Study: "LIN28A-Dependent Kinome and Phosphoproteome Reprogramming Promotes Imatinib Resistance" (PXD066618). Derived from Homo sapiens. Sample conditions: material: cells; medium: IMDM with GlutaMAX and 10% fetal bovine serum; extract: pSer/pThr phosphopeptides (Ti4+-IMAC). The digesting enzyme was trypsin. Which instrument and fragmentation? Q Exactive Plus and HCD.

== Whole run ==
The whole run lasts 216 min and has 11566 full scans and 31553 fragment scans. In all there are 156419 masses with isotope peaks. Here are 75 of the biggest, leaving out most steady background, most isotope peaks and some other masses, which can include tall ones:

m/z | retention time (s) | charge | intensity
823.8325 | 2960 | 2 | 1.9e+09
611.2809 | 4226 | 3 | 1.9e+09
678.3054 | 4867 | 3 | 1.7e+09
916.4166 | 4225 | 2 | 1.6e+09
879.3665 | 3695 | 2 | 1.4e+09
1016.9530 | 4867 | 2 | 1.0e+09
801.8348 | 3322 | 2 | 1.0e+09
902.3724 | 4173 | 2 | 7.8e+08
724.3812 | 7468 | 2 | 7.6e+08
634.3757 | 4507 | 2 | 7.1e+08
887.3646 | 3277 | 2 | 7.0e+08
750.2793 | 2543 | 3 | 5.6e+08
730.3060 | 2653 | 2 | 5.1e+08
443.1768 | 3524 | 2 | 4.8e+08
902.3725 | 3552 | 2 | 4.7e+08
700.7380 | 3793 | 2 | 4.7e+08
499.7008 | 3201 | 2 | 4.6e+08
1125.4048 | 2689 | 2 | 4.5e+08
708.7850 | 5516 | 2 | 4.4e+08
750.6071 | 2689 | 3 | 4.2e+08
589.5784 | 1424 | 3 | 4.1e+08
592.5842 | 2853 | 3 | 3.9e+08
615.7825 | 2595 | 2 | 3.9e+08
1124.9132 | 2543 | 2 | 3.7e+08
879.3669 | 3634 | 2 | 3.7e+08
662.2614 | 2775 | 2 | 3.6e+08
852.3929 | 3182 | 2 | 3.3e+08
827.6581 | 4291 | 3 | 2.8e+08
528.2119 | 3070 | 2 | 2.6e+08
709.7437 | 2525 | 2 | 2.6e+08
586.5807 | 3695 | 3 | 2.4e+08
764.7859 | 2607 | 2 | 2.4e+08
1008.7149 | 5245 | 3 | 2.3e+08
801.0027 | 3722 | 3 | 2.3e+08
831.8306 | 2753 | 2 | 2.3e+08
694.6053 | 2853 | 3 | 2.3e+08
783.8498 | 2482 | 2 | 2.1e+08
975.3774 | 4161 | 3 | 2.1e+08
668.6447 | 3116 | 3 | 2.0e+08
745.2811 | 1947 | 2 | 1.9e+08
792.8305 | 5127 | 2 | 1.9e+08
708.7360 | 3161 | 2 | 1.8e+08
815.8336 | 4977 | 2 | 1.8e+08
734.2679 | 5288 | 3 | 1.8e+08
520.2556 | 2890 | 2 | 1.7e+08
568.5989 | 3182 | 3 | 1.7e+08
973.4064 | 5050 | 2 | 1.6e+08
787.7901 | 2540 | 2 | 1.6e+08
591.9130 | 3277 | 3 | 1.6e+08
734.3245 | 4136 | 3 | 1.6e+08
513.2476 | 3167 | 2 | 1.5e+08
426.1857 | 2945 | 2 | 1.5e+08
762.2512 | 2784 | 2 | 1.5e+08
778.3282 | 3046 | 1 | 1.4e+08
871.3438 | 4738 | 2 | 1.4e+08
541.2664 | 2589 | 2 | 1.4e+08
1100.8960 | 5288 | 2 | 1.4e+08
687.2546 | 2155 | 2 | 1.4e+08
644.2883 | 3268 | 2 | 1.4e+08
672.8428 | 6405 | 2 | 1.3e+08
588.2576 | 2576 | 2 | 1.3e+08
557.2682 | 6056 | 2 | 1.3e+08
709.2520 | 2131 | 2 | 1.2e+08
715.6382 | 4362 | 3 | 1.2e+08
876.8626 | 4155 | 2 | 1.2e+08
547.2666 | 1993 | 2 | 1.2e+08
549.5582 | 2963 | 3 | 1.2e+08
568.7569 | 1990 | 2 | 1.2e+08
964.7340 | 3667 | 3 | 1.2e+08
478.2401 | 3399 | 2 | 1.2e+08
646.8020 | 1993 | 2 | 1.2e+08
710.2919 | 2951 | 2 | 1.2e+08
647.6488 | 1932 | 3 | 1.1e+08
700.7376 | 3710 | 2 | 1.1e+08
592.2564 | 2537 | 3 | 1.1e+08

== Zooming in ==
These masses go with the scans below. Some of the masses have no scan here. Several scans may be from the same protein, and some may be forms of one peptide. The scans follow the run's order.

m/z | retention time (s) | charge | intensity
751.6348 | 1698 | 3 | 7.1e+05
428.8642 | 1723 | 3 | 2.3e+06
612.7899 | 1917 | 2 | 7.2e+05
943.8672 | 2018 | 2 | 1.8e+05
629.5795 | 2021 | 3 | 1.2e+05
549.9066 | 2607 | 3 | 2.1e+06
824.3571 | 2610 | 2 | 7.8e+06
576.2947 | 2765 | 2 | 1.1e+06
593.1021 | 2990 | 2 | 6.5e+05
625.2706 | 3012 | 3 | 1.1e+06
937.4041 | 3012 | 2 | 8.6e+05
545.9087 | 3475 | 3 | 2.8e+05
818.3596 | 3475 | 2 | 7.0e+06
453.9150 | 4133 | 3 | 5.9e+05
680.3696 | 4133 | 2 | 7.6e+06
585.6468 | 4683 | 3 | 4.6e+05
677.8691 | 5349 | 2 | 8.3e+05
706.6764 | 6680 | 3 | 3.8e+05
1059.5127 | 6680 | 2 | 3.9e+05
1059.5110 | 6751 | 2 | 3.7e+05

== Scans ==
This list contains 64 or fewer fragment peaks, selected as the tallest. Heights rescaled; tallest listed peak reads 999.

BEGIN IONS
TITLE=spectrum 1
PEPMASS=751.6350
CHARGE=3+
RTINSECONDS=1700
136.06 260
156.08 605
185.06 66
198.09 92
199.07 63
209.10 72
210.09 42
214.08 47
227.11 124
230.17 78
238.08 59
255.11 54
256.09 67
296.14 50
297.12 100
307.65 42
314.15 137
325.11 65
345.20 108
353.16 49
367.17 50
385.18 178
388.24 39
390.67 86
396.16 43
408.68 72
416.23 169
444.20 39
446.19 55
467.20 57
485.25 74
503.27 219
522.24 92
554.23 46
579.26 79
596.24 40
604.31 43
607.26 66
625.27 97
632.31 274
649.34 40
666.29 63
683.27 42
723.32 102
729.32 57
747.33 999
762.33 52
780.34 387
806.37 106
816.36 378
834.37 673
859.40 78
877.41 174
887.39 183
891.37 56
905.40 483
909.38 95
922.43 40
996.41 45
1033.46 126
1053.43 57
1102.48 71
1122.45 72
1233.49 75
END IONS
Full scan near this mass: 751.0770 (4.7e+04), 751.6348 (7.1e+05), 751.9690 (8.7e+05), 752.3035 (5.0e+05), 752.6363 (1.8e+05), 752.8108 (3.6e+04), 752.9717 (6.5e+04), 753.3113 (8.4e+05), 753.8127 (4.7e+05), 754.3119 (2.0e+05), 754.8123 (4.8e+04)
Hits:
* (tmt)-DASEDSAQS(ph)GSEGGSGHASAH (confidence 0.95)
From: Hypermethylated in cancer 2 protein (HIC2, Q96JB3)
Ions assigned: y1 at 156.08 | y2-H2O at 209.10 | y2 at 227.11 | tag ion at 230.17 | y3-H2O at 296.14 | y3 at 314.15 | b1 at 345.20 | y8-H2O++ at 353.16 | y4-H2O at 367.17 | y4 at 385.18 | a2 at 388.24 | y9++ at 390.67 | b2 at 416.23 | y10-H2O++ at 446.19 | b3-H2O at 485.25 | b3 at 503.27 | y5 at 522.24 | y6 at 579.26 | a4 at 604.31 | b4 at 632.31 | y7 at 666.29 | y8 at 723.32 | b5-H2O at 729.32 | b5 at 747.33 | y9-H2O at 762.33 | y9 at 780.34 | a6 at 806.37 | b6-H2O at 816.36 | b6 at 834.37 | a7 at 877.41 | b7-H2O at 887.39 | y10-H2O at 891.37 | b7 at 905.40 | y10 at 909.38 | y11 at 996.41 | b8 at 1033.46 | y12 at 1053.43 | b9-H3PO4 at 1102.48 | y13-H3PO4 at 1122.45

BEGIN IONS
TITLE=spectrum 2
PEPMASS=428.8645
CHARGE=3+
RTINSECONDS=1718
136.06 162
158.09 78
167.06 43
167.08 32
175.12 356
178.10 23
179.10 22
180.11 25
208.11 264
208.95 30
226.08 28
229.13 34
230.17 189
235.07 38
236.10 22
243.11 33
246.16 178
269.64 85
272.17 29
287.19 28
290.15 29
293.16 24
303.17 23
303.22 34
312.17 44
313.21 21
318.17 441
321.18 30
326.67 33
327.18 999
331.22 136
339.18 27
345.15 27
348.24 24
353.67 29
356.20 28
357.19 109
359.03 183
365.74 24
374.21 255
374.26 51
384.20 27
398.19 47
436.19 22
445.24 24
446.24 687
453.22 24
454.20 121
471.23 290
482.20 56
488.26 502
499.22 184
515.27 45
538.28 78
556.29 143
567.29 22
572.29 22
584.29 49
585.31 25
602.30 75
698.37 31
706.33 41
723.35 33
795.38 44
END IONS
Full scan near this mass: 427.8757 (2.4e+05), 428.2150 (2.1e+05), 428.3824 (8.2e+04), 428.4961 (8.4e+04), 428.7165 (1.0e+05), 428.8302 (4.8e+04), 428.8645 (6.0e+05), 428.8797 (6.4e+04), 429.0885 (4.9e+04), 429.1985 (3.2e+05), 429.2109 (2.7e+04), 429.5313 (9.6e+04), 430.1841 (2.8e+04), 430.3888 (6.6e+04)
Hits:
* (tmt)-TDSS(ph)PNQAR (confidence 0.70)
* (tmt)-TDS(ph)SPNQAR (confidence 0.30)
Localization is not certain.
From: Polypyrimidine tract-binding protein 1 (PTBP1, P26599)
Ions assigned for the leading candidate: y1-NH3 at 158.09 | y1 at 175.12 | y3-NH3++ at 179.10 | y2-NH3 at 229.13 | tag ion at 230.17 | int(NQ) at 243.11 | y2 at 246.16 | y5++ at 293.16 | a1 at 303.22 | b1 at 331.22 | y3-H2O at 356.20 | y3-NH3 at 357.19 | y3 at 374.21 | b2 at 446.24 | y4-NH3 at 471.23 | y4 at 488.26 | b3-H2O at 515.27 | y5 at 585.31 | b4-H3PO4 at 602.30

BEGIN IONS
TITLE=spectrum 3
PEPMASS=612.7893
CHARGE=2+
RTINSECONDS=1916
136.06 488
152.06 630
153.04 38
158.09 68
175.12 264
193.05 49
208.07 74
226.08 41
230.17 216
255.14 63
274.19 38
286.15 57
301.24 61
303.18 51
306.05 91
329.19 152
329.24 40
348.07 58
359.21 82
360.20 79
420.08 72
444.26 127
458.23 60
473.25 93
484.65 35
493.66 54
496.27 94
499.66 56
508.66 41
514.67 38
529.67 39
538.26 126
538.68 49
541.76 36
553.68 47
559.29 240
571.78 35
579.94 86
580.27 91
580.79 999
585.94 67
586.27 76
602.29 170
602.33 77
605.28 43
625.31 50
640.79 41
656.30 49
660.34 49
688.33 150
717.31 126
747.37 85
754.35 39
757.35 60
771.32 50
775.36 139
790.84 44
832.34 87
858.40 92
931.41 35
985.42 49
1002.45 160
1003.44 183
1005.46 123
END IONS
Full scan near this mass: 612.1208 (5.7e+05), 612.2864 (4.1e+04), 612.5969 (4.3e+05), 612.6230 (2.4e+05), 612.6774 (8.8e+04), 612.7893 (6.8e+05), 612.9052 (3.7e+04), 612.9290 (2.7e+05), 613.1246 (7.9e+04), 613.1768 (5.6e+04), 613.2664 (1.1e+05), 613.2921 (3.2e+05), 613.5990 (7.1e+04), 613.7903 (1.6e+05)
Hits:
* (tmt)-VDDESM(ox)QR (confidence 0.99)
From: Pre-mRNA-processing-splicing factor 8 (PRPF8, Q6P2Q9)
Ions assigned: y1-NH3 at 158.09 | y1 at 175.12 | tag ion at 230.17 | y2-NH3 at 286.15 | a1 at 301.24 | y2 at 303.18 | b1 at 329.24 | b2 at 444.26 | y4-CH4SO at 473.25 | b3 at 559.29 | precursor-CH4SO++ at 580.79 | y5-CH4SO at 602.29 | a4 at 660.34 | b4 at 688.33 | y6-CH4SO at 717.31 | a5 at 747.37 | b5-H2O at 757.35 | b5 at 775.36 | y7-CH4SO at 832.34 | b6-CH4SO at 858.40

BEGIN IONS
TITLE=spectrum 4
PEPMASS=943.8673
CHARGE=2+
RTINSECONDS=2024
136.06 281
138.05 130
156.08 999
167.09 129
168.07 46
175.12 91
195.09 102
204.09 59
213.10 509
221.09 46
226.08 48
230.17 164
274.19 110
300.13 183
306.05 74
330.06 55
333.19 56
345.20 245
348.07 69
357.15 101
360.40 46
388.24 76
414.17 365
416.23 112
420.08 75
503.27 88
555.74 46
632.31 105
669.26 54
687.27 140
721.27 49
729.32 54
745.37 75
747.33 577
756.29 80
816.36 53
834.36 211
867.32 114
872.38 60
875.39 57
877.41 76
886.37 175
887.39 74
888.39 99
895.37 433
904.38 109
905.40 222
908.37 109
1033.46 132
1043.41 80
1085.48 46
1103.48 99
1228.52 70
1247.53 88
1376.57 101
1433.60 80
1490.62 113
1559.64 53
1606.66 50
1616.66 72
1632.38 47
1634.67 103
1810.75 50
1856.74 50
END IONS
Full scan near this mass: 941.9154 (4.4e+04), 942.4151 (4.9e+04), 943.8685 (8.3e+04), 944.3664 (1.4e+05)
Relative to scan 1, the neutral mass is about 366.16 Da lighter. The peaks in common include that scan's b2, b3, b4, b5, b6, b7, b8 and y1. Shifted by that mass: that scan's y6 to 213.10 (y2 here), y7 to 300.13 (y3 here), y8 to 357.15 (y4 here), y9 to 414.17 (y5 here), y12 to 687.27 (y8 here).
Hits:
* (tmt)-DASEDSAQS(ph)GSEGGSGH (confidence 0.95)
From: Hypermethylated in cancer 2 protein (HIC2, Q96JB3)
Ions assigned: y1 at 156.08 | y2-H2O at 195.09 | y2 at 213.10 | tag ion at 230.17 | y3 at 300.13 | b1 at 345.20 | y4 at 357.15 | a2 at 388.24 | y5 at 414.17 | b2 at 416.23 | b3 at 503.27 | b4 at 632.31 | y8-H2O at 669.26 | y8 at 687.27 | b5-H2O at 729.32 | b5 at 747.33 | y9-H3PO4 at 756.29 | b6-H2O at 816.36 | b6 at 834.36 | a7 at 877.41 | b7-H2O at 887.39 | b7 at 905.40 | b8 at 1033.46

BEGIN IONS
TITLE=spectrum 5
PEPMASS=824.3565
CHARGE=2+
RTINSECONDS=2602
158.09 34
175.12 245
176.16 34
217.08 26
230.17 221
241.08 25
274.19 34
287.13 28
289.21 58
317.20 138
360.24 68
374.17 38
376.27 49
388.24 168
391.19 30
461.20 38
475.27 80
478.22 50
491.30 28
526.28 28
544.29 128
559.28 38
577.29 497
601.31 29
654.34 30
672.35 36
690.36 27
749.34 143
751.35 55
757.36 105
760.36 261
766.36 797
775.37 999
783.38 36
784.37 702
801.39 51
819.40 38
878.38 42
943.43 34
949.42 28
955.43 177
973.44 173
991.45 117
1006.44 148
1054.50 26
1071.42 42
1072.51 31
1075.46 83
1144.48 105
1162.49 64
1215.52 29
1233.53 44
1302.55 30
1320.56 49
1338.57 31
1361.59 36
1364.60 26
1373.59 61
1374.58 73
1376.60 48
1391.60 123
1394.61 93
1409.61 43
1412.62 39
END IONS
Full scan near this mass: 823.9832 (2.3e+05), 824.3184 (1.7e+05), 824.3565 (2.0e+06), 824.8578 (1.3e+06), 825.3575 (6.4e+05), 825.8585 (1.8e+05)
Hits:
* (tmt)-SASS(ph)GAEGDVSSER (confidence 0.99)
From: D-aminoacyl-tRNA deacylase 1 (DTD1, Q8TEA8)
Ions assigned: y1-NH3 at 158.09 | y1 at 175.12 | int(SE) at 217.08 | tag ion at 230.17 | y2-NH3 at 287.13 | a1 at 289.21 | b1 at 317.20 | a2 at 360.24 | y3-NH3 at 374.17 | b2 at 388.24 | y3 at 391.19 | y4-NH3 at 461.20 | b3 at 475.27 | y4 at 478.22 | b4-H3PO4 at 544.29 | y5-H2O at 559.28 | y5 at 577.29 | b5-H3PO4 at 601.31 | b6-H3PO4 at 672.35 | y7 at 749.34 | precursor-H3PO4++ at 775.37 | b7-H3PO4 at 801.39 | y8 at 878.38 | y9 at 949.42 | b9-H3PO4 at 973.44 | y10 at 1006.44 | b9 at 1071.42 | b10-H3PO4 at 1072.51 | y11-H3PO4 at 1075.46 | y12-H3PO4 at 1162.49 | y13-H3PO4 at 1233.53

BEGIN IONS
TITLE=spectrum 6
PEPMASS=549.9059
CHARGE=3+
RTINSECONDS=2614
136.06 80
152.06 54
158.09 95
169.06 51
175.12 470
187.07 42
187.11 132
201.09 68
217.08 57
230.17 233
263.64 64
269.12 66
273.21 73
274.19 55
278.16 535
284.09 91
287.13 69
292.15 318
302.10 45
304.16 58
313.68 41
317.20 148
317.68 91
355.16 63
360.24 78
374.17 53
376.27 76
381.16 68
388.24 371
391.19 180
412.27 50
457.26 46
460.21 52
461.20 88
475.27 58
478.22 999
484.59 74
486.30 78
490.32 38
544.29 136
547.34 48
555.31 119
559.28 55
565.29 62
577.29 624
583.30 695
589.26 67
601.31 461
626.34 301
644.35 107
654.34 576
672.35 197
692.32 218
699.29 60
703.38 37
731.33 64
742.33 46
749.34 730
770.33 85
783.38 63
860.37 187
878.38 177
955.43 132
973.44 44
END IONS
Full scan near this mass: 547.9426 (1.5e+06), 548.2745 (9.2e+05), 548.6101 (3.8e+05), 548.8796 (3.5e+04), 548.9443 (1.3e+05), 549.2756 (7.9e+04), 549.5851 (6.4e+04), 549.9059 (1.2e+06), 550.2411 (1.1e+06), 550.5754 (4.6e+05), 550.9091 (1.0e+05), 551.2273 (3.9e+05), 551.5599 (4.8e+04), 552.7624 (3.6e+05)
The same neutral mass as scan 5, at another charge and at about the same time. Recurring here: scan 5's b2, b3, y1, y3, y4, y5, y7 and y8.
Hits:
* (tmt)-SASS(ph)GAEGDVSSER (confidence 0.90)
* (tmt)-SAS(ph)SGAEGDVSSER (confidence 0.05)
Localization is not certain.
From: D-aminoacyl-tRNA deacylase 1 (DTD1, Q8TEA8)
Ions assigned for the leading candidate: y1-NH3 at 158.09 | int(EG-H2O) at 169.06 | y1 at 175.12 | int(EG) at 187.07 | int(VS) at 187.11 | int(AE) at 201.09 | int(SE) at 217.08 | tag ion at 230.17 | int(EGD-H2O) at 284.09 | y2-NH3 at 287.13 | int(EGD) at 302.10 | y2 at 304.16 | b1 at 317.20 | a2 at 360.24 | y3-NH3 at 374.17 | b2 at 388.24 | y3 at 391.19 | b3-H2O at 457.26 | y4-H2O at 460.21 | y4-NH3 at 461.20 | b3 at 475.27 | y4 at 478.22 | b4-H3PO4 at 544.29 | y5-H2O at 559.28 | y5 at 577.29 | b5-H3PO4 at 601.31 | b6-H3PO4 at 672.35 | y6 at 692.32 | b5 at 699.29 | y7-H2O at 731.33 | a6 at 742.33 | y7 at 749.34 | b6 at 770.33 | y8-H2O at 860.37 | y8 at 878.38 | b9-H3PO4 at 973.44

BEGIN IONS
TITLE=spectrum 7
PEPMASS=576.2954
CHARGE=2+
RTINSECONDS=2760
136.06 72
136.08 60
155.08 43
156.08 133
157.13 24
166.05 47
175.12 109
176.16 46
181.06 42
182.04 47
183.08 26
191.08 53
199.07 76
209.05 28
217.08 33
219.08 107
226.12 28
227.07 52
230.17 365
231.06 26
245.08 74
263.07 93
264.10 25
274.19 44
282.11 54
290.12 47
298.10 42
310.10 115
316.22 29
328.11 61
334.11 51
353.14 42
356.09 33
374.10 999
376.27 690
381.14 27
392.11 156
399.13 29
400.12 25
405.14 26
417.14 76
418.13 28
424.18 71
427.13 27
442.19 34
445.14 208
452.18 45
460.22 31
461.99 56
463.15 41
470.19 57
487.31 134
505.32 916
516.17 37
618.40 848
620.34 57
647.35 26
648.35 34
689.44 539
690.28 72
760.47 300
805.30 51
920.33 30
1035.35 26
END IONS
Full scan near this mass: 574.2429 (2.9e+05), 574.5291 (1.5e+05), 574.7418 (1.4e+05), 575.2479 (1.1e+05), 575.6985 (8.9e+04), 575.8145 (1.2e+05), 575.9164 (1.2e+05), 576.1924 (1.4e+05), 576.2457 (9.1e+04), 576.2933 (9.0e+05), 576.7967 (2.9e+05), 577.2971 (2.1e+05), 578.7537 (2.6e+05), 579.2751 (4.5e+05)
Hits: unassigned

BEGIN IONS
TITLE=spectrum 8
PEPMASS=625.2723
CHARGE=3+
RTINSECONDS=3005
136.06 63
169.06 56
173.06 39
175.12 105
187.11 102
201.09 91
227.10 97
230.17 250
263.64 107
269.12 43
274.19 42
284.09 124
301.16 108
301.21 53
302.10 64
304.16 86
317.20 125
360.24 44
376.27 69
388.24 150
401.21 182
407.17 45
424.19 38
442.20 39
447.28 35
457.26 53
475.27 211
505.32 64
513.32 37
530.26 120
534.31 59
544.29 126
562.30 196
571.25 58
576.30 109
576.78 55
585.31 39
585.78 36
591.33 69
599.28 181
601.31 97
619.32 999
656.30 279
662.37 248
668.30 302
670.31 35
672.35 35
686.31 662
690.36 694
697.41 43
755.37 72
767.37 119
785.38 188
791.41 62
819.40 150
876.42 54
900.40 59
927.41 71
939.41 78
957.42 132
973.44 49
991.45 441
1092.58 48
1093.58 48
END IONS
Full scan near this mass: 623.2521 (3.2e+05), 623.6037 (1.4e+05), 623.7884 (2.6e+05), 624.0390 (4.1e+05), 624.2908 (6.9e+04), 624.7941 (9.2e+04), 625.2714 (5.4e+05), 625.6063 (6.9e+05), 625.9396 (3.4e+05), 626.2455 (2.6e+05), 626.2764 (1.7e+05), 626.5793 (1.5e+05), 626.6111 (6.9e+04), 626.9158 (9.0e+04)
Against scan 5, the neutral mass is about 226.10 Da heavier. Shared peaks include that scan's b1, b2 and b3. Moved by the same mass: that scan's y1 to 401.21 (y3 here).
Hits:
* (tmt)-SASSGAEGDVSS(ph)EREP (confidence 0.90)
* (tmt)-SASSGAEGDVS(ph)SEREP (confidence 0.05)
Localization is not certain.
From: D-aminoacyl-tRNA deacylase 1 (DTD1, Q8TEA8)
Ions assigned for the leading candidate: int(GD) at 173.06 | int(VS) at 187.11 | int(AE) at 201.09 | y2-H2O at 227.10 | tag ion at 230.17 | int(EGD-H2O) at 284.09 | int(EGD) at 302.10 | b1 at 317.20 | a2 at 360.24 | b2 at 388.24 | y3 at 401.21 | a3 at 447.28 | b3-H2O at 457.26 | b3 at 475.27 | y4 at 530.26 | a4 at 534.31 | b4-H2O at 544.29 | b4 at 562.30 | a5 at 591.33 | y5-H3PO4 at 599.28 | b5-H2O at 601.31 | b5 at 619.32 | a6 at 662.37 | b6-H2O at 672.35 | y6-H3PO4 at 686.31 | b6 at 690.36 | y7-H3PO4 at 785.38 | a7 at 791.41 | b7 at 819.40 | b8 at 876.42 | y8-H3PO4 at 900.40 | y9-H3PO4 at 957.42 | b9-H2O at 973.44 | b9 at 991.45

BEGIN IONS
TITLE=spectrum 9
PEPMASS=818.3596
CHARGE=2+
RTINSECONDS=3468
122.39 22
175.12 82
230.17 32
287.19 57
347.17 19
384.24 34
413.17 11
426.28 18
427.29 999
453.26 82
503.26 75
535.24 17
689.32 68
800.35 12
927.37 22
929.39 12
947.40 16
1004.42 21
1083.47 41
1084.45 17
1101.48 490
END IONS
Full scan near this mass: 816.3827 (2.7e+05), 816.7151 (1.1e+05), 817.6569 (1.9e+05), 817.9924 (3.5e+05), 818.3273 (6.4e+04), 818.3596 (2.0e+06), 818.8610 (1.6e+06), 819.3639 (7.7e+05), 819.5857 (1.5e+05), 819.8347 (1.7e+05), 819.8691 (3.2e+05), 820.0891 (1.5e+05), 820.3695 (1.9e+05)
Hits:
* (tmt)-GPC(triox)PGEEGEGVGDR (confidence 0.90)
From: Hypermethylated in cancer 2 protein (HIC2, Q96JB3)
Ions assigned: y1 at 175.12 | tag ion at 230.17 | b1 at 287.19 | y3 at 347.17 | b2 at 384.24 | int(PGEE) at 413.17 | y5 at 503.26 | b3 at 535.24 | b7-H2O at 929.39 | b7 at 947.40 | b8 at 1004.42 | y11-H2O at 1083.47 | y11-NH3 at 1084.45 | y11 at 1101.48

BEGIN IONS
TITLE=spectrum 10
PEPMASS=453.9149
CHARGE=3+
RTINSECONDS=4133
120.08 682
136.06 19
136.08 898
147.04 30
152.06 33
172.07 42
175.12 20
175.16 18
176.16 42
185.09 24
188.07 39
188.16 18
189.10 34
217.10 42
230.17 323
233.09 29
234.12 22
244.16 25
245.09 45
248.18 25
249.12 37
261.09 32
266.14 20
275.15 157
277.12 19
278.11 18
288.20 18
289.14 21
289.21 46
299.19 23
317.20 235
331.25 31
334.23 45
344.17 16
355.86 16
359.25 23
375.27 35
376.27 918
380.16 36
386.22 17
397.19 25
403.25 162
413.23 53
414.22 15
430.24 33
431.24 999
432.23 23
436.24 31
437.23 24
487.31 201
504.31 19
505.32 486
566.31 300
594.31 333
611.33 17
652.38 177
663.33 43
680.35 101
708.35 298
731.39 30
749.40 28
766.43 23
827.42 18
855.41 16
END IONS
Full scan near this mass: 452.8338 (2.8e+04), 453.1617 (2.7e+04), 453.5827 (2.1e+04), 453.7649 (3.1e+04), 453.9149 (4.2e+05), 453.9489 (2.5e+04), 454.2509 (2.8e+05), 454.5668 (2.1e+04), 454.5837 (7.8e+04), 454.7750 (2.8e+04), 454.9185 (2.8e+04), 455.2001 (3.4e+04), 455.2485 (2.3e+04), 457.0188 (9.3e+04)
Hits:
* (tmt)-SNYNFEK(tmt) (confidence 0.99)
From: GTP-binding nuclear protein Ran (RAN, P62826)
Ions assigned: imm. F at 120.08 | imm. Y at 136.08 | tag ion at 230.17 | y2-H2O++ at 244.16 | int(FE-CO) at 249.12 | int(FE) at 277.12 | int(NY) at 278.11 | a1 at 289.21 | b1 at 317.20 | y1-NH3 at 359.25 | y1 at 376.27 | a2 at 403.25 | b2-H2O at 413.23 | b2-NH3 at 414.22 | b2 at 431.24 | y2-H2O at 487.31 | y2 at 505.32 | a3 at 566.31 | b3 at 594.31 | y3 at 652.38 | a4 at 680.35 | b4 at 708.35 | y4-NH3 at 749.40 | y4 at 766.43 | a5 at 827.42 | b5 at 855.41

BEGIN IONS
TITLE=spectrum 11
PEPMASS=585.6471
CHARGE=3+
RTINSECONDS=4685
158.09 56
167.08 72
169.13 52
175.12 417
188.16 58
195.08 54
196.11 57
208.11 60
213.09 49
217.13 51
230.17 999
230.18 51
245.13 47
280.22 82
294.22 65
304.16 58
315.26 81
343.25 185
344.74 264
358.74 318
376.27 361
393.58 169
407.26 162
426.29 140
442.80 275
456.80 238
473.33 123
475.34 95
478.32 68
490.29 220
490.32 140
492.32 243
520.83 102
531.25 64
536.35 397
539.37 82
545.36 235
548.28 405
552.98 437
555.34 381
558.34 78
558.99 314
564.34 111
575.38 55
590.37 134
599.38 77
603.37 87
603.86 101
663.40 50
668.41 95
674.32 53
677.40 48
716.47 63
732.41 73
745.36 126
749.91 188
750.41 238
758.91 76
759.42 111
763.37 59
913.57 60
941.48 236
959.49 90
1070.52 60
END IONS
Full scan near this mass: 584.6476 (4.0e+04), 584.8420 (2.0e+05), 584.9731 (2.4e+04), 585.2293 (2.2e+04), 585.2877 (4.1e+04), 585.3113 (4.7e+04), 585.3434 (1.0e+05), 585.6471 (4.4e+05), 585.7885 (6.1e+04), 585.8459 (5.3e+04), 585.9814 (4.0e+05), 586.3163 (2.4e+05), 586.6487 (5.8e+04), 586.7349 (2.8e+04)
Hits:
* (tmt)-K(tmt)EPVAGS(ph)PFER (confidence 0.99)
From: Hypermethylated in cancer 2 protein (HIC2, Q96JB3)
Ions assigned: y1-NH3 at 158.09 | y1 at 175.12 | tag ion at 230.17 | b1++ at 294.22 | y2 at 304.16 | b2++ at 358.74 | b3++ at 407.26 | b4++ at 456.80 | b5++ at 492.32 | b6++ at 520.83 | y4-NH3 at 531.25 | y4 at 548.28 | precursor-H3PO4+++ at 552.98 | b7-H3PO4++ at 555.34 | b8-H3PO4++ at 603.86 | y6-H3PO4 at 674.32 | b9-H3PO4++ at 677.40 | b2 at 716.47 | y7-H3PO4 at 745.36 | y9-H3PO4 at 941.48 | y10-H3PO4 at 1070.52

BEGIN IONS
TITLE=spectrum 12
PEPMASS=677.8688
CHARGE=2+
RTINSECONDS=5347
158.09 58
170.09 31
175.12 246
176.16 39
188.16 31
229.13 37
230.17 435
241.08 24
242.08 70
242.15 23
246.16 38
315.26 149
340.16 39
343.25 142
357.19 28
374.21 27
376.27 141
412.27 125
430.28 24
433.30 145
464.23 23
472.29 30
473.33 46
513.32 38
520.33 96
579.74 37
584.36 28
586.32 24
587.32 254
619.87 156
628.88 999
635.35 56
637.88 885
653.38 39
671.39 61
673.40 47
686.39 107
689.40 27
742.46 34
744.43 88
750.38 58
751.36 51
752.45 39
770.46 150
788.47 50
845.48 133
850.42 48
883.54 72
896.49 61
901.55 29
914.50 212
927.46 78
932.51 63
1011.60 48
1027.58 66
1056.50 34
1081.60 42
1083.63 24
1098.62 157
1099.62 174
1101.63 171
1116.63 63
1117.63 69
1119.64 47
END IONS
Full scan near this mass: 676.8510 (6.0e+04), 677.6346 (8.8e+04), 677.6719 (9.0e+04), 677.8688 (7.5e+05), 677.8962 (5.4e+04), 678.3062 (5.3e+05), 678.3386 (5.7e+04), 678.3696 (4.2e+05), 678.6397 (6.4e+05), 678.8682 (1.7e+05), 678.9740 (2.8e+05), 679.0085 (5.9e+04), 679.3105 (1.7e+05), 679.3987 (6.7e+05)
Hits:
* (tmt)-LS(ph)TASVIQAR (confidence 0.95)
From: Hypermethylated in cancer 2 protein (HIC2, Q96JB3)
Ions assigned: y1-NH3 at 158.09 | y1 at 175.12 | y2-NH3 at 229.13 | tag ion at 230.17 | int(IQ) at 242.15 | y2 at 246.16 | a1 at 315.26 | b1 at 343.25 | y3-NH3 at 357.19 | y3 at 374.21 | b2-H3PO4 at 412.27 | b3-H3PO4 at 513.32 | b4-H3PO4 at 584.36 | precursor-H3PO4++ at 628.88 | b5-H3PO4 at 671.39 | y6 at 673.40 | y7 at 744.43 | b5-H2O at 751.36 | b6-H3PO4 at 770.46 | y8 at 845.48 | b6-H2O at 850.42 | b7-H3PO4 at 883.54 | y9-H3PO4 at 914.50 | b8-H3PO4 at 1011.60

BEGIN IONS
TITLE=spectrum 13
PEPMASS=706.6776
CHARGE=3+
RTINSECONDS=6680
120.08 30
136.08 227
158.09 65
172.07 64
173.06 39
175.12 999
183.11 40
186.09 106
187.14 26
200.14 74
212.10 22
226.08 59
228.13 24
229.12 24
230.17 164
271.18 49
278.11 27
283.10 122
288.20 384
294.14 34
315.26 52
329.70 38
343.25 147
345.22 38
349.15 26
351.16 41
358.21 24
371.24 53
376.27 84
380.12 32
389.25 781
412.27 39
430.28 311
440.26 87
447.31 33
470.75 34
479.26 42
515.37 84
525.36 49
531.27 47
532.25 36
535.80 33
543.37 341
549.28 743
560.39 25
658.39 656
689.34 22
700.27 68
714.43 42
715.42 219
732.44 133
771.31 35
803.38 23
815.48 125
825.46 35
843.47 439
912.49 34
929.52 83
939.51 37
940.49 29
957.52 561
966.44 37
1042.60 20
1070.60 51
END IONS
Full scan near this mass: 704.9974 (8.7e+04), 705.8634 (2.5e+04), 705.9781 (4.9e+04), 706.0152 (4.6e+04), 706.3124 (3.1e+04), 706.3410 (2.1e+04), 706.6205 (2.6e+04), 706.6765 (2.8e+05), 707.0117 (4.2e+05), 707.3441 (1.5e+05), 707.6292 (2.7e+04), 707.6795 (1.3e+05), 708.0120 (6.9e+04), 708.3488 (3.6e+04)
Hits:
* (tmt)-LSLDGQNIYNAC(triox)C(cam)TLR (confidence 0.90)
From: Polypyrimidine tract-binding protein 1 (PTBP1, P26599)
Ions assigned: imm. Y at 136.08 | y1-NH3 at 158.09 | int(DG) at 173.06 | y1 at 175.12 | int(GQ) at 186.09 | int(NI-CO) at 200.14 | int(NI) at 228.13 | int(LD) at 229.12 | tag ion at 230.17 | y2-NH3 at 271.18 | int(YN) at 278.11 | y2 at 288.20 | a1 at 315.26 | b1 at 343.25 | int(YNA) at 349.15 | y3-H2O at 371.24 | y3 at 389.25 | b2-H2O at 412.27 | b2 at 430.28 | a3 at 515.37 | b3-H2O at 525.36 | y4-H2O at 531.27 | y4-NH3 at 532.25 | b3 at 543.37 | y4 at 549.28 | b4 at 658.39 | y5 at 700.27 | b5 at 715.42 | y6 at 771.31 | a6 at 815.48 | b6-H2O at 825.46 | b6 at 843.47 | a7 at 929.52 | b7-H2O at 939.51 | b7-NH3 at 940.49 | b7 at 957.52 | a8 at 1042.60 | b8 at 1070.60

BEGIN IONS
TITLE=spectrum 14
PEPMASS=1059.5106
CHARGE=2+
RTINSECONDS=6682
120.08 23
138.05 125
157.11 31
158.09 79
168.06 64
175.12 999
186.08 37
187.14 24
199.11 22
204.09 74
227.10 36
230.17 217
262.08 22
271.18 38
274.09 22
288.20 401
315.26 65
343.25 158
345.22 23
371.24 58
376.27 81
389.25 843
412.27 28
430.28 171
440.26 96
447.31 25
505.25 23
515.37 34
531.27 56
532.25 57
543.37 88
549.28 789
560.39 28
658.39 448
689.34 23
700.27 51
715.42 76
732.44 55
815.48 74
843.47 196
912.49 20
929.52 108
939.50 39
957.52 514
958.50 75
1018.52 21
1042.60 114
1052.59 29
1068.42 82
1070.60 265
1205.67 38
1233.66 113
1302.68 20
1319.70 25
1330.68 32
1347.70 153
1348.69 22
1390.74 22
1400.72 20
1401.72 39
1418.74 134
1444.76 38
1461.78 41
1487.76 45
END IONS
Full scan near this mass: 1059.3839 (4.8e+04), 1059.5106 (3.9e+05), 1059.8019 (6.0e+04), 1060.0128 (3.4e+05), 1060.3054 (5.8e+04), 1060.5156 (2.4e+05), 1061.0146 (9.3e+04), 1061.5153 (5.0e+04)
Same neutral mass as scan 13, in a different charge state and at about the same time. The peaks in common include that scan's b6, b7, b8, y1, y2, y3, y4 and y5.
Hits:
* (tmt)-LSLDGQNIYNAC(triox)C(cam)TLR (confidence 0.90)
From: Polypyrimidine tract-binding protein 1 (PTBP1, P26599)
Ions assigned: y1-H2O at 157.11 | y1-NH3 at 158.09 | y1 at 175.12 | tag ion at 230.17 | int(C(cam)T) at 262.08 | y2-NH3 at 271.18 | y2 at 288.20 | a1 at 315.26 | b1 at 343.25 | y3-H2O at 371.24 | y3 at 389.25 | b2-H2O at 412.27 | b2 at 430.28 | a3 at 515.37 | y4-H2O at 531.27 | y4-NH3 at 532.25 | b3 at 543.37 | y4 at 549.28 | b4 at 658.39 | y5 at 700.27 | b5 at 715.42 | a6 at 815.48 | b6 at 843.47 | a7 at 929.52 | b7-H2O at 939.50 | b7 at 957.52 | a8 at 1042.60 | b8-H2O at 1052.59 | b8 at 1070.60 | a9 at 1205.67 | b9 at 1233.66 | b10-NH3 at 1330.68 | b10 at 1347.70 | a11 at 1390.74 | b11-NH3 at 1401.72 | b11 at 1418.74

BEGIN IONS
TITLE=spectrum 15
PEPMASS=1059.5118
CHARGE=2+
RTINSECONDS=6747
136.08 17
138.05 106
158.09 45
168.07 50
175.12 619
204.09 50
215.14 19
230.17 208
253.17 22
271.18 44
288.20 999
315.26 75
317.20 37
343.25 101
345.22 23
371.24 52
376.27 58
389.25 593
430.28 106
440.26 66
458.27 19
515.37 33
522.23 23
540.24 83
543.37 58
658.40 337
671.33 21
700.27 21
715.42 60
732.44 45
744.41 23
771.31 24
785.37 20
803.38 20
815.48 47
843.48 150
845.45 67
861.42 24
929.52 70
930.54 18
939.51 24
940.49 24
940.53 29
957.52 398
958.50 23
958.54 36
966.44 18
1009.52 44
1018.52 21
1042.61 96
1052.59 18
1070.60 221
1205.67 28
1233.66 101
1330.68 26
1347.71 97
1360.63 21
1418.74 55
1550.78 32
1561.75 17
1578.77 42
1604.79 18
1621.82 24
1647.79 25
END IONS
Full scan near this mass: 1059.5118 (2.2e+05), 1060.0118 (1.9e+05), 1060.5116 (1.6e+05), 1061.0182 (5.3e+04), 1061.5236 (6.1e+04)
The same neutral mass as scan 13, at another charge. A modification may sit on another residue here, which would move the fragments between the two sites. Recurring here: that scan's b6, b7, b8, y1, y2, y3, y5 and y6.
Hits:
* (tmt)-LSLDGQNIYNAC(cam)C(triox)TLR (confidence 0.90)
From: Polypyrimidine tract-binding protein 1 (PTBP1, P26599)
Ions assigned: imm. Y at 136.08 | y1-NH3 at 158.09 | y1 at 175.12 | int(TL) at 215.14 | tag ion at 230.17 | y2-NH3 at 271.18 | y2 at 288.20 | a1 at 315.26 | b1 at 343.25 | y3-H2O at 371.24 | y3 at 389.25 | b2 at 430.28 | a3 at 515.37 | y4-H2O at 522.23 | y4 at 540.24 | b3 at 543.37 | b4 at 658.40 | y5 at 700.27 | b5 at 715.42 | y6 at 771.31 | a6 at 815.48 | b6 at 843.48 | a7 at 929.52 | b7-H2O at 939.51 | b7-NH3 at 940.49 | b7 at 957.52 | a8 at 1042.61 | b8-H2O at 1052.59 | b8 at 1070.60 | a9 at 1205.67 | b9 at 1233.66 | b10-NH3 at 1330.68 | b10 at 1347.71 | b11 at 1418.74 | a12 at 1550.78 | b12-NH3 at 1561.75 | b12 at 1578.77

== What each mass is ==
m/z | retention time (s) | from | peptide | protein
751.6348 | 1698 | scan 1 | (tmt)-DASEDSAQS(ph)GSEGGSGHASAH | HIC2
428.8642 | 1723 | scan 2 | (tmt)-TDSS(ph)PNQAR (site uncertain) | PTBP1
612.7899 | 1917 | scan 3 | (tmt)-VDDESM(ox)QR | PRPF8
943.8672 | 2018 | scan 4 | (tmt)-DASEDSAQS(ph)GSEGGSGH | HIC2
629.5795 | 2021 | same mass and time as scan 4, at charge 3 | (tmt)-DASEDSAQS(ph)GSEGGSGH | HIC2
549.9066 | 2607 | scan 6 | (tmt)-SASS(ph)GAEGDVSSER (site uncertain) | DTD1
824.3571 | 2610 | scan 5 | (tmt)-SASS(ph)GAEGDVSSER | DTD1
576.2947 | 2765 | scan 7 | unassigned | -
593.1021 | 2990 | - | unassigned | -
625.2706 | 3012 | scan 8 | (tmt)-SASSGAEGDVSS(ph)EREP (site uncertain) | DTD1
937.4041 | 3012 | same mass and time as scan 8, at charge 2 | (tmt)-SASSGAEGDVSS(ph)EREP (site uncertain) | DTD1
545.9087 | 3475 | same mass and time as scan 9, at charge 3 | (tmt)-GPC(triox)PGEEGEGVGDR | HIC2
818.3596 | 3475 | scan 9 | (tmt)-GPC(triox)PGEEGEGVGDR | HIC2
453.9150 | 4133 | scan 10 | (tmt)-SNYNFEK(tmt) | RAN
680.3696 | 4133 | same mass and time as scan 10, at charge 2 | (tmt)-SNYNFEK(tmt) | RAN
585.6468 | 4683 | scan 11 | (tmt)-K(tmt)EPVAGS(ph)PFER | HIC2
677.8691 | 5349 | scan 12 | (tmt)-LS(ph)TASVIQAR | HIC2
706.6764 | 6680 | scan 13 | (tmt)-LSLDGQNIYNAC(triox)C(cam)TLR | PTBP1
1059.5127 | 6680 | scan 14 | (tmt)-LSLDGQNIYNAC(triox)C(cam)TLR | PTBP1
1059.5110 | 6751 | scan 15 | (tmt)-LSLDGQNIYNAC(cam)C(triox)TLR | PTBP1

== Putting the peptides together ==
- Scans 1, 4, 9, 11 and 12: 5 peptides of Hypermethylated in cancer 2 protein (HIC2, Q96JB3). These scans cover residues 165-174, 342-352, 359-372 and 404-424 of its 615 residues.
- Scans 2, 13, 14 and 15: 2 peptides of Polypyrimidine tract-binding protein 1 (PTBP1, P26599). These scans cover residues 138-146 and 239-254 of its 557 residues.
- Scans 5, 6 and 8: 2 peptides of D-aminoacyl-tRNA deacylase 1 (DTD1, Q8TEA8). These scans cover residues 194-209 of its 209 residues.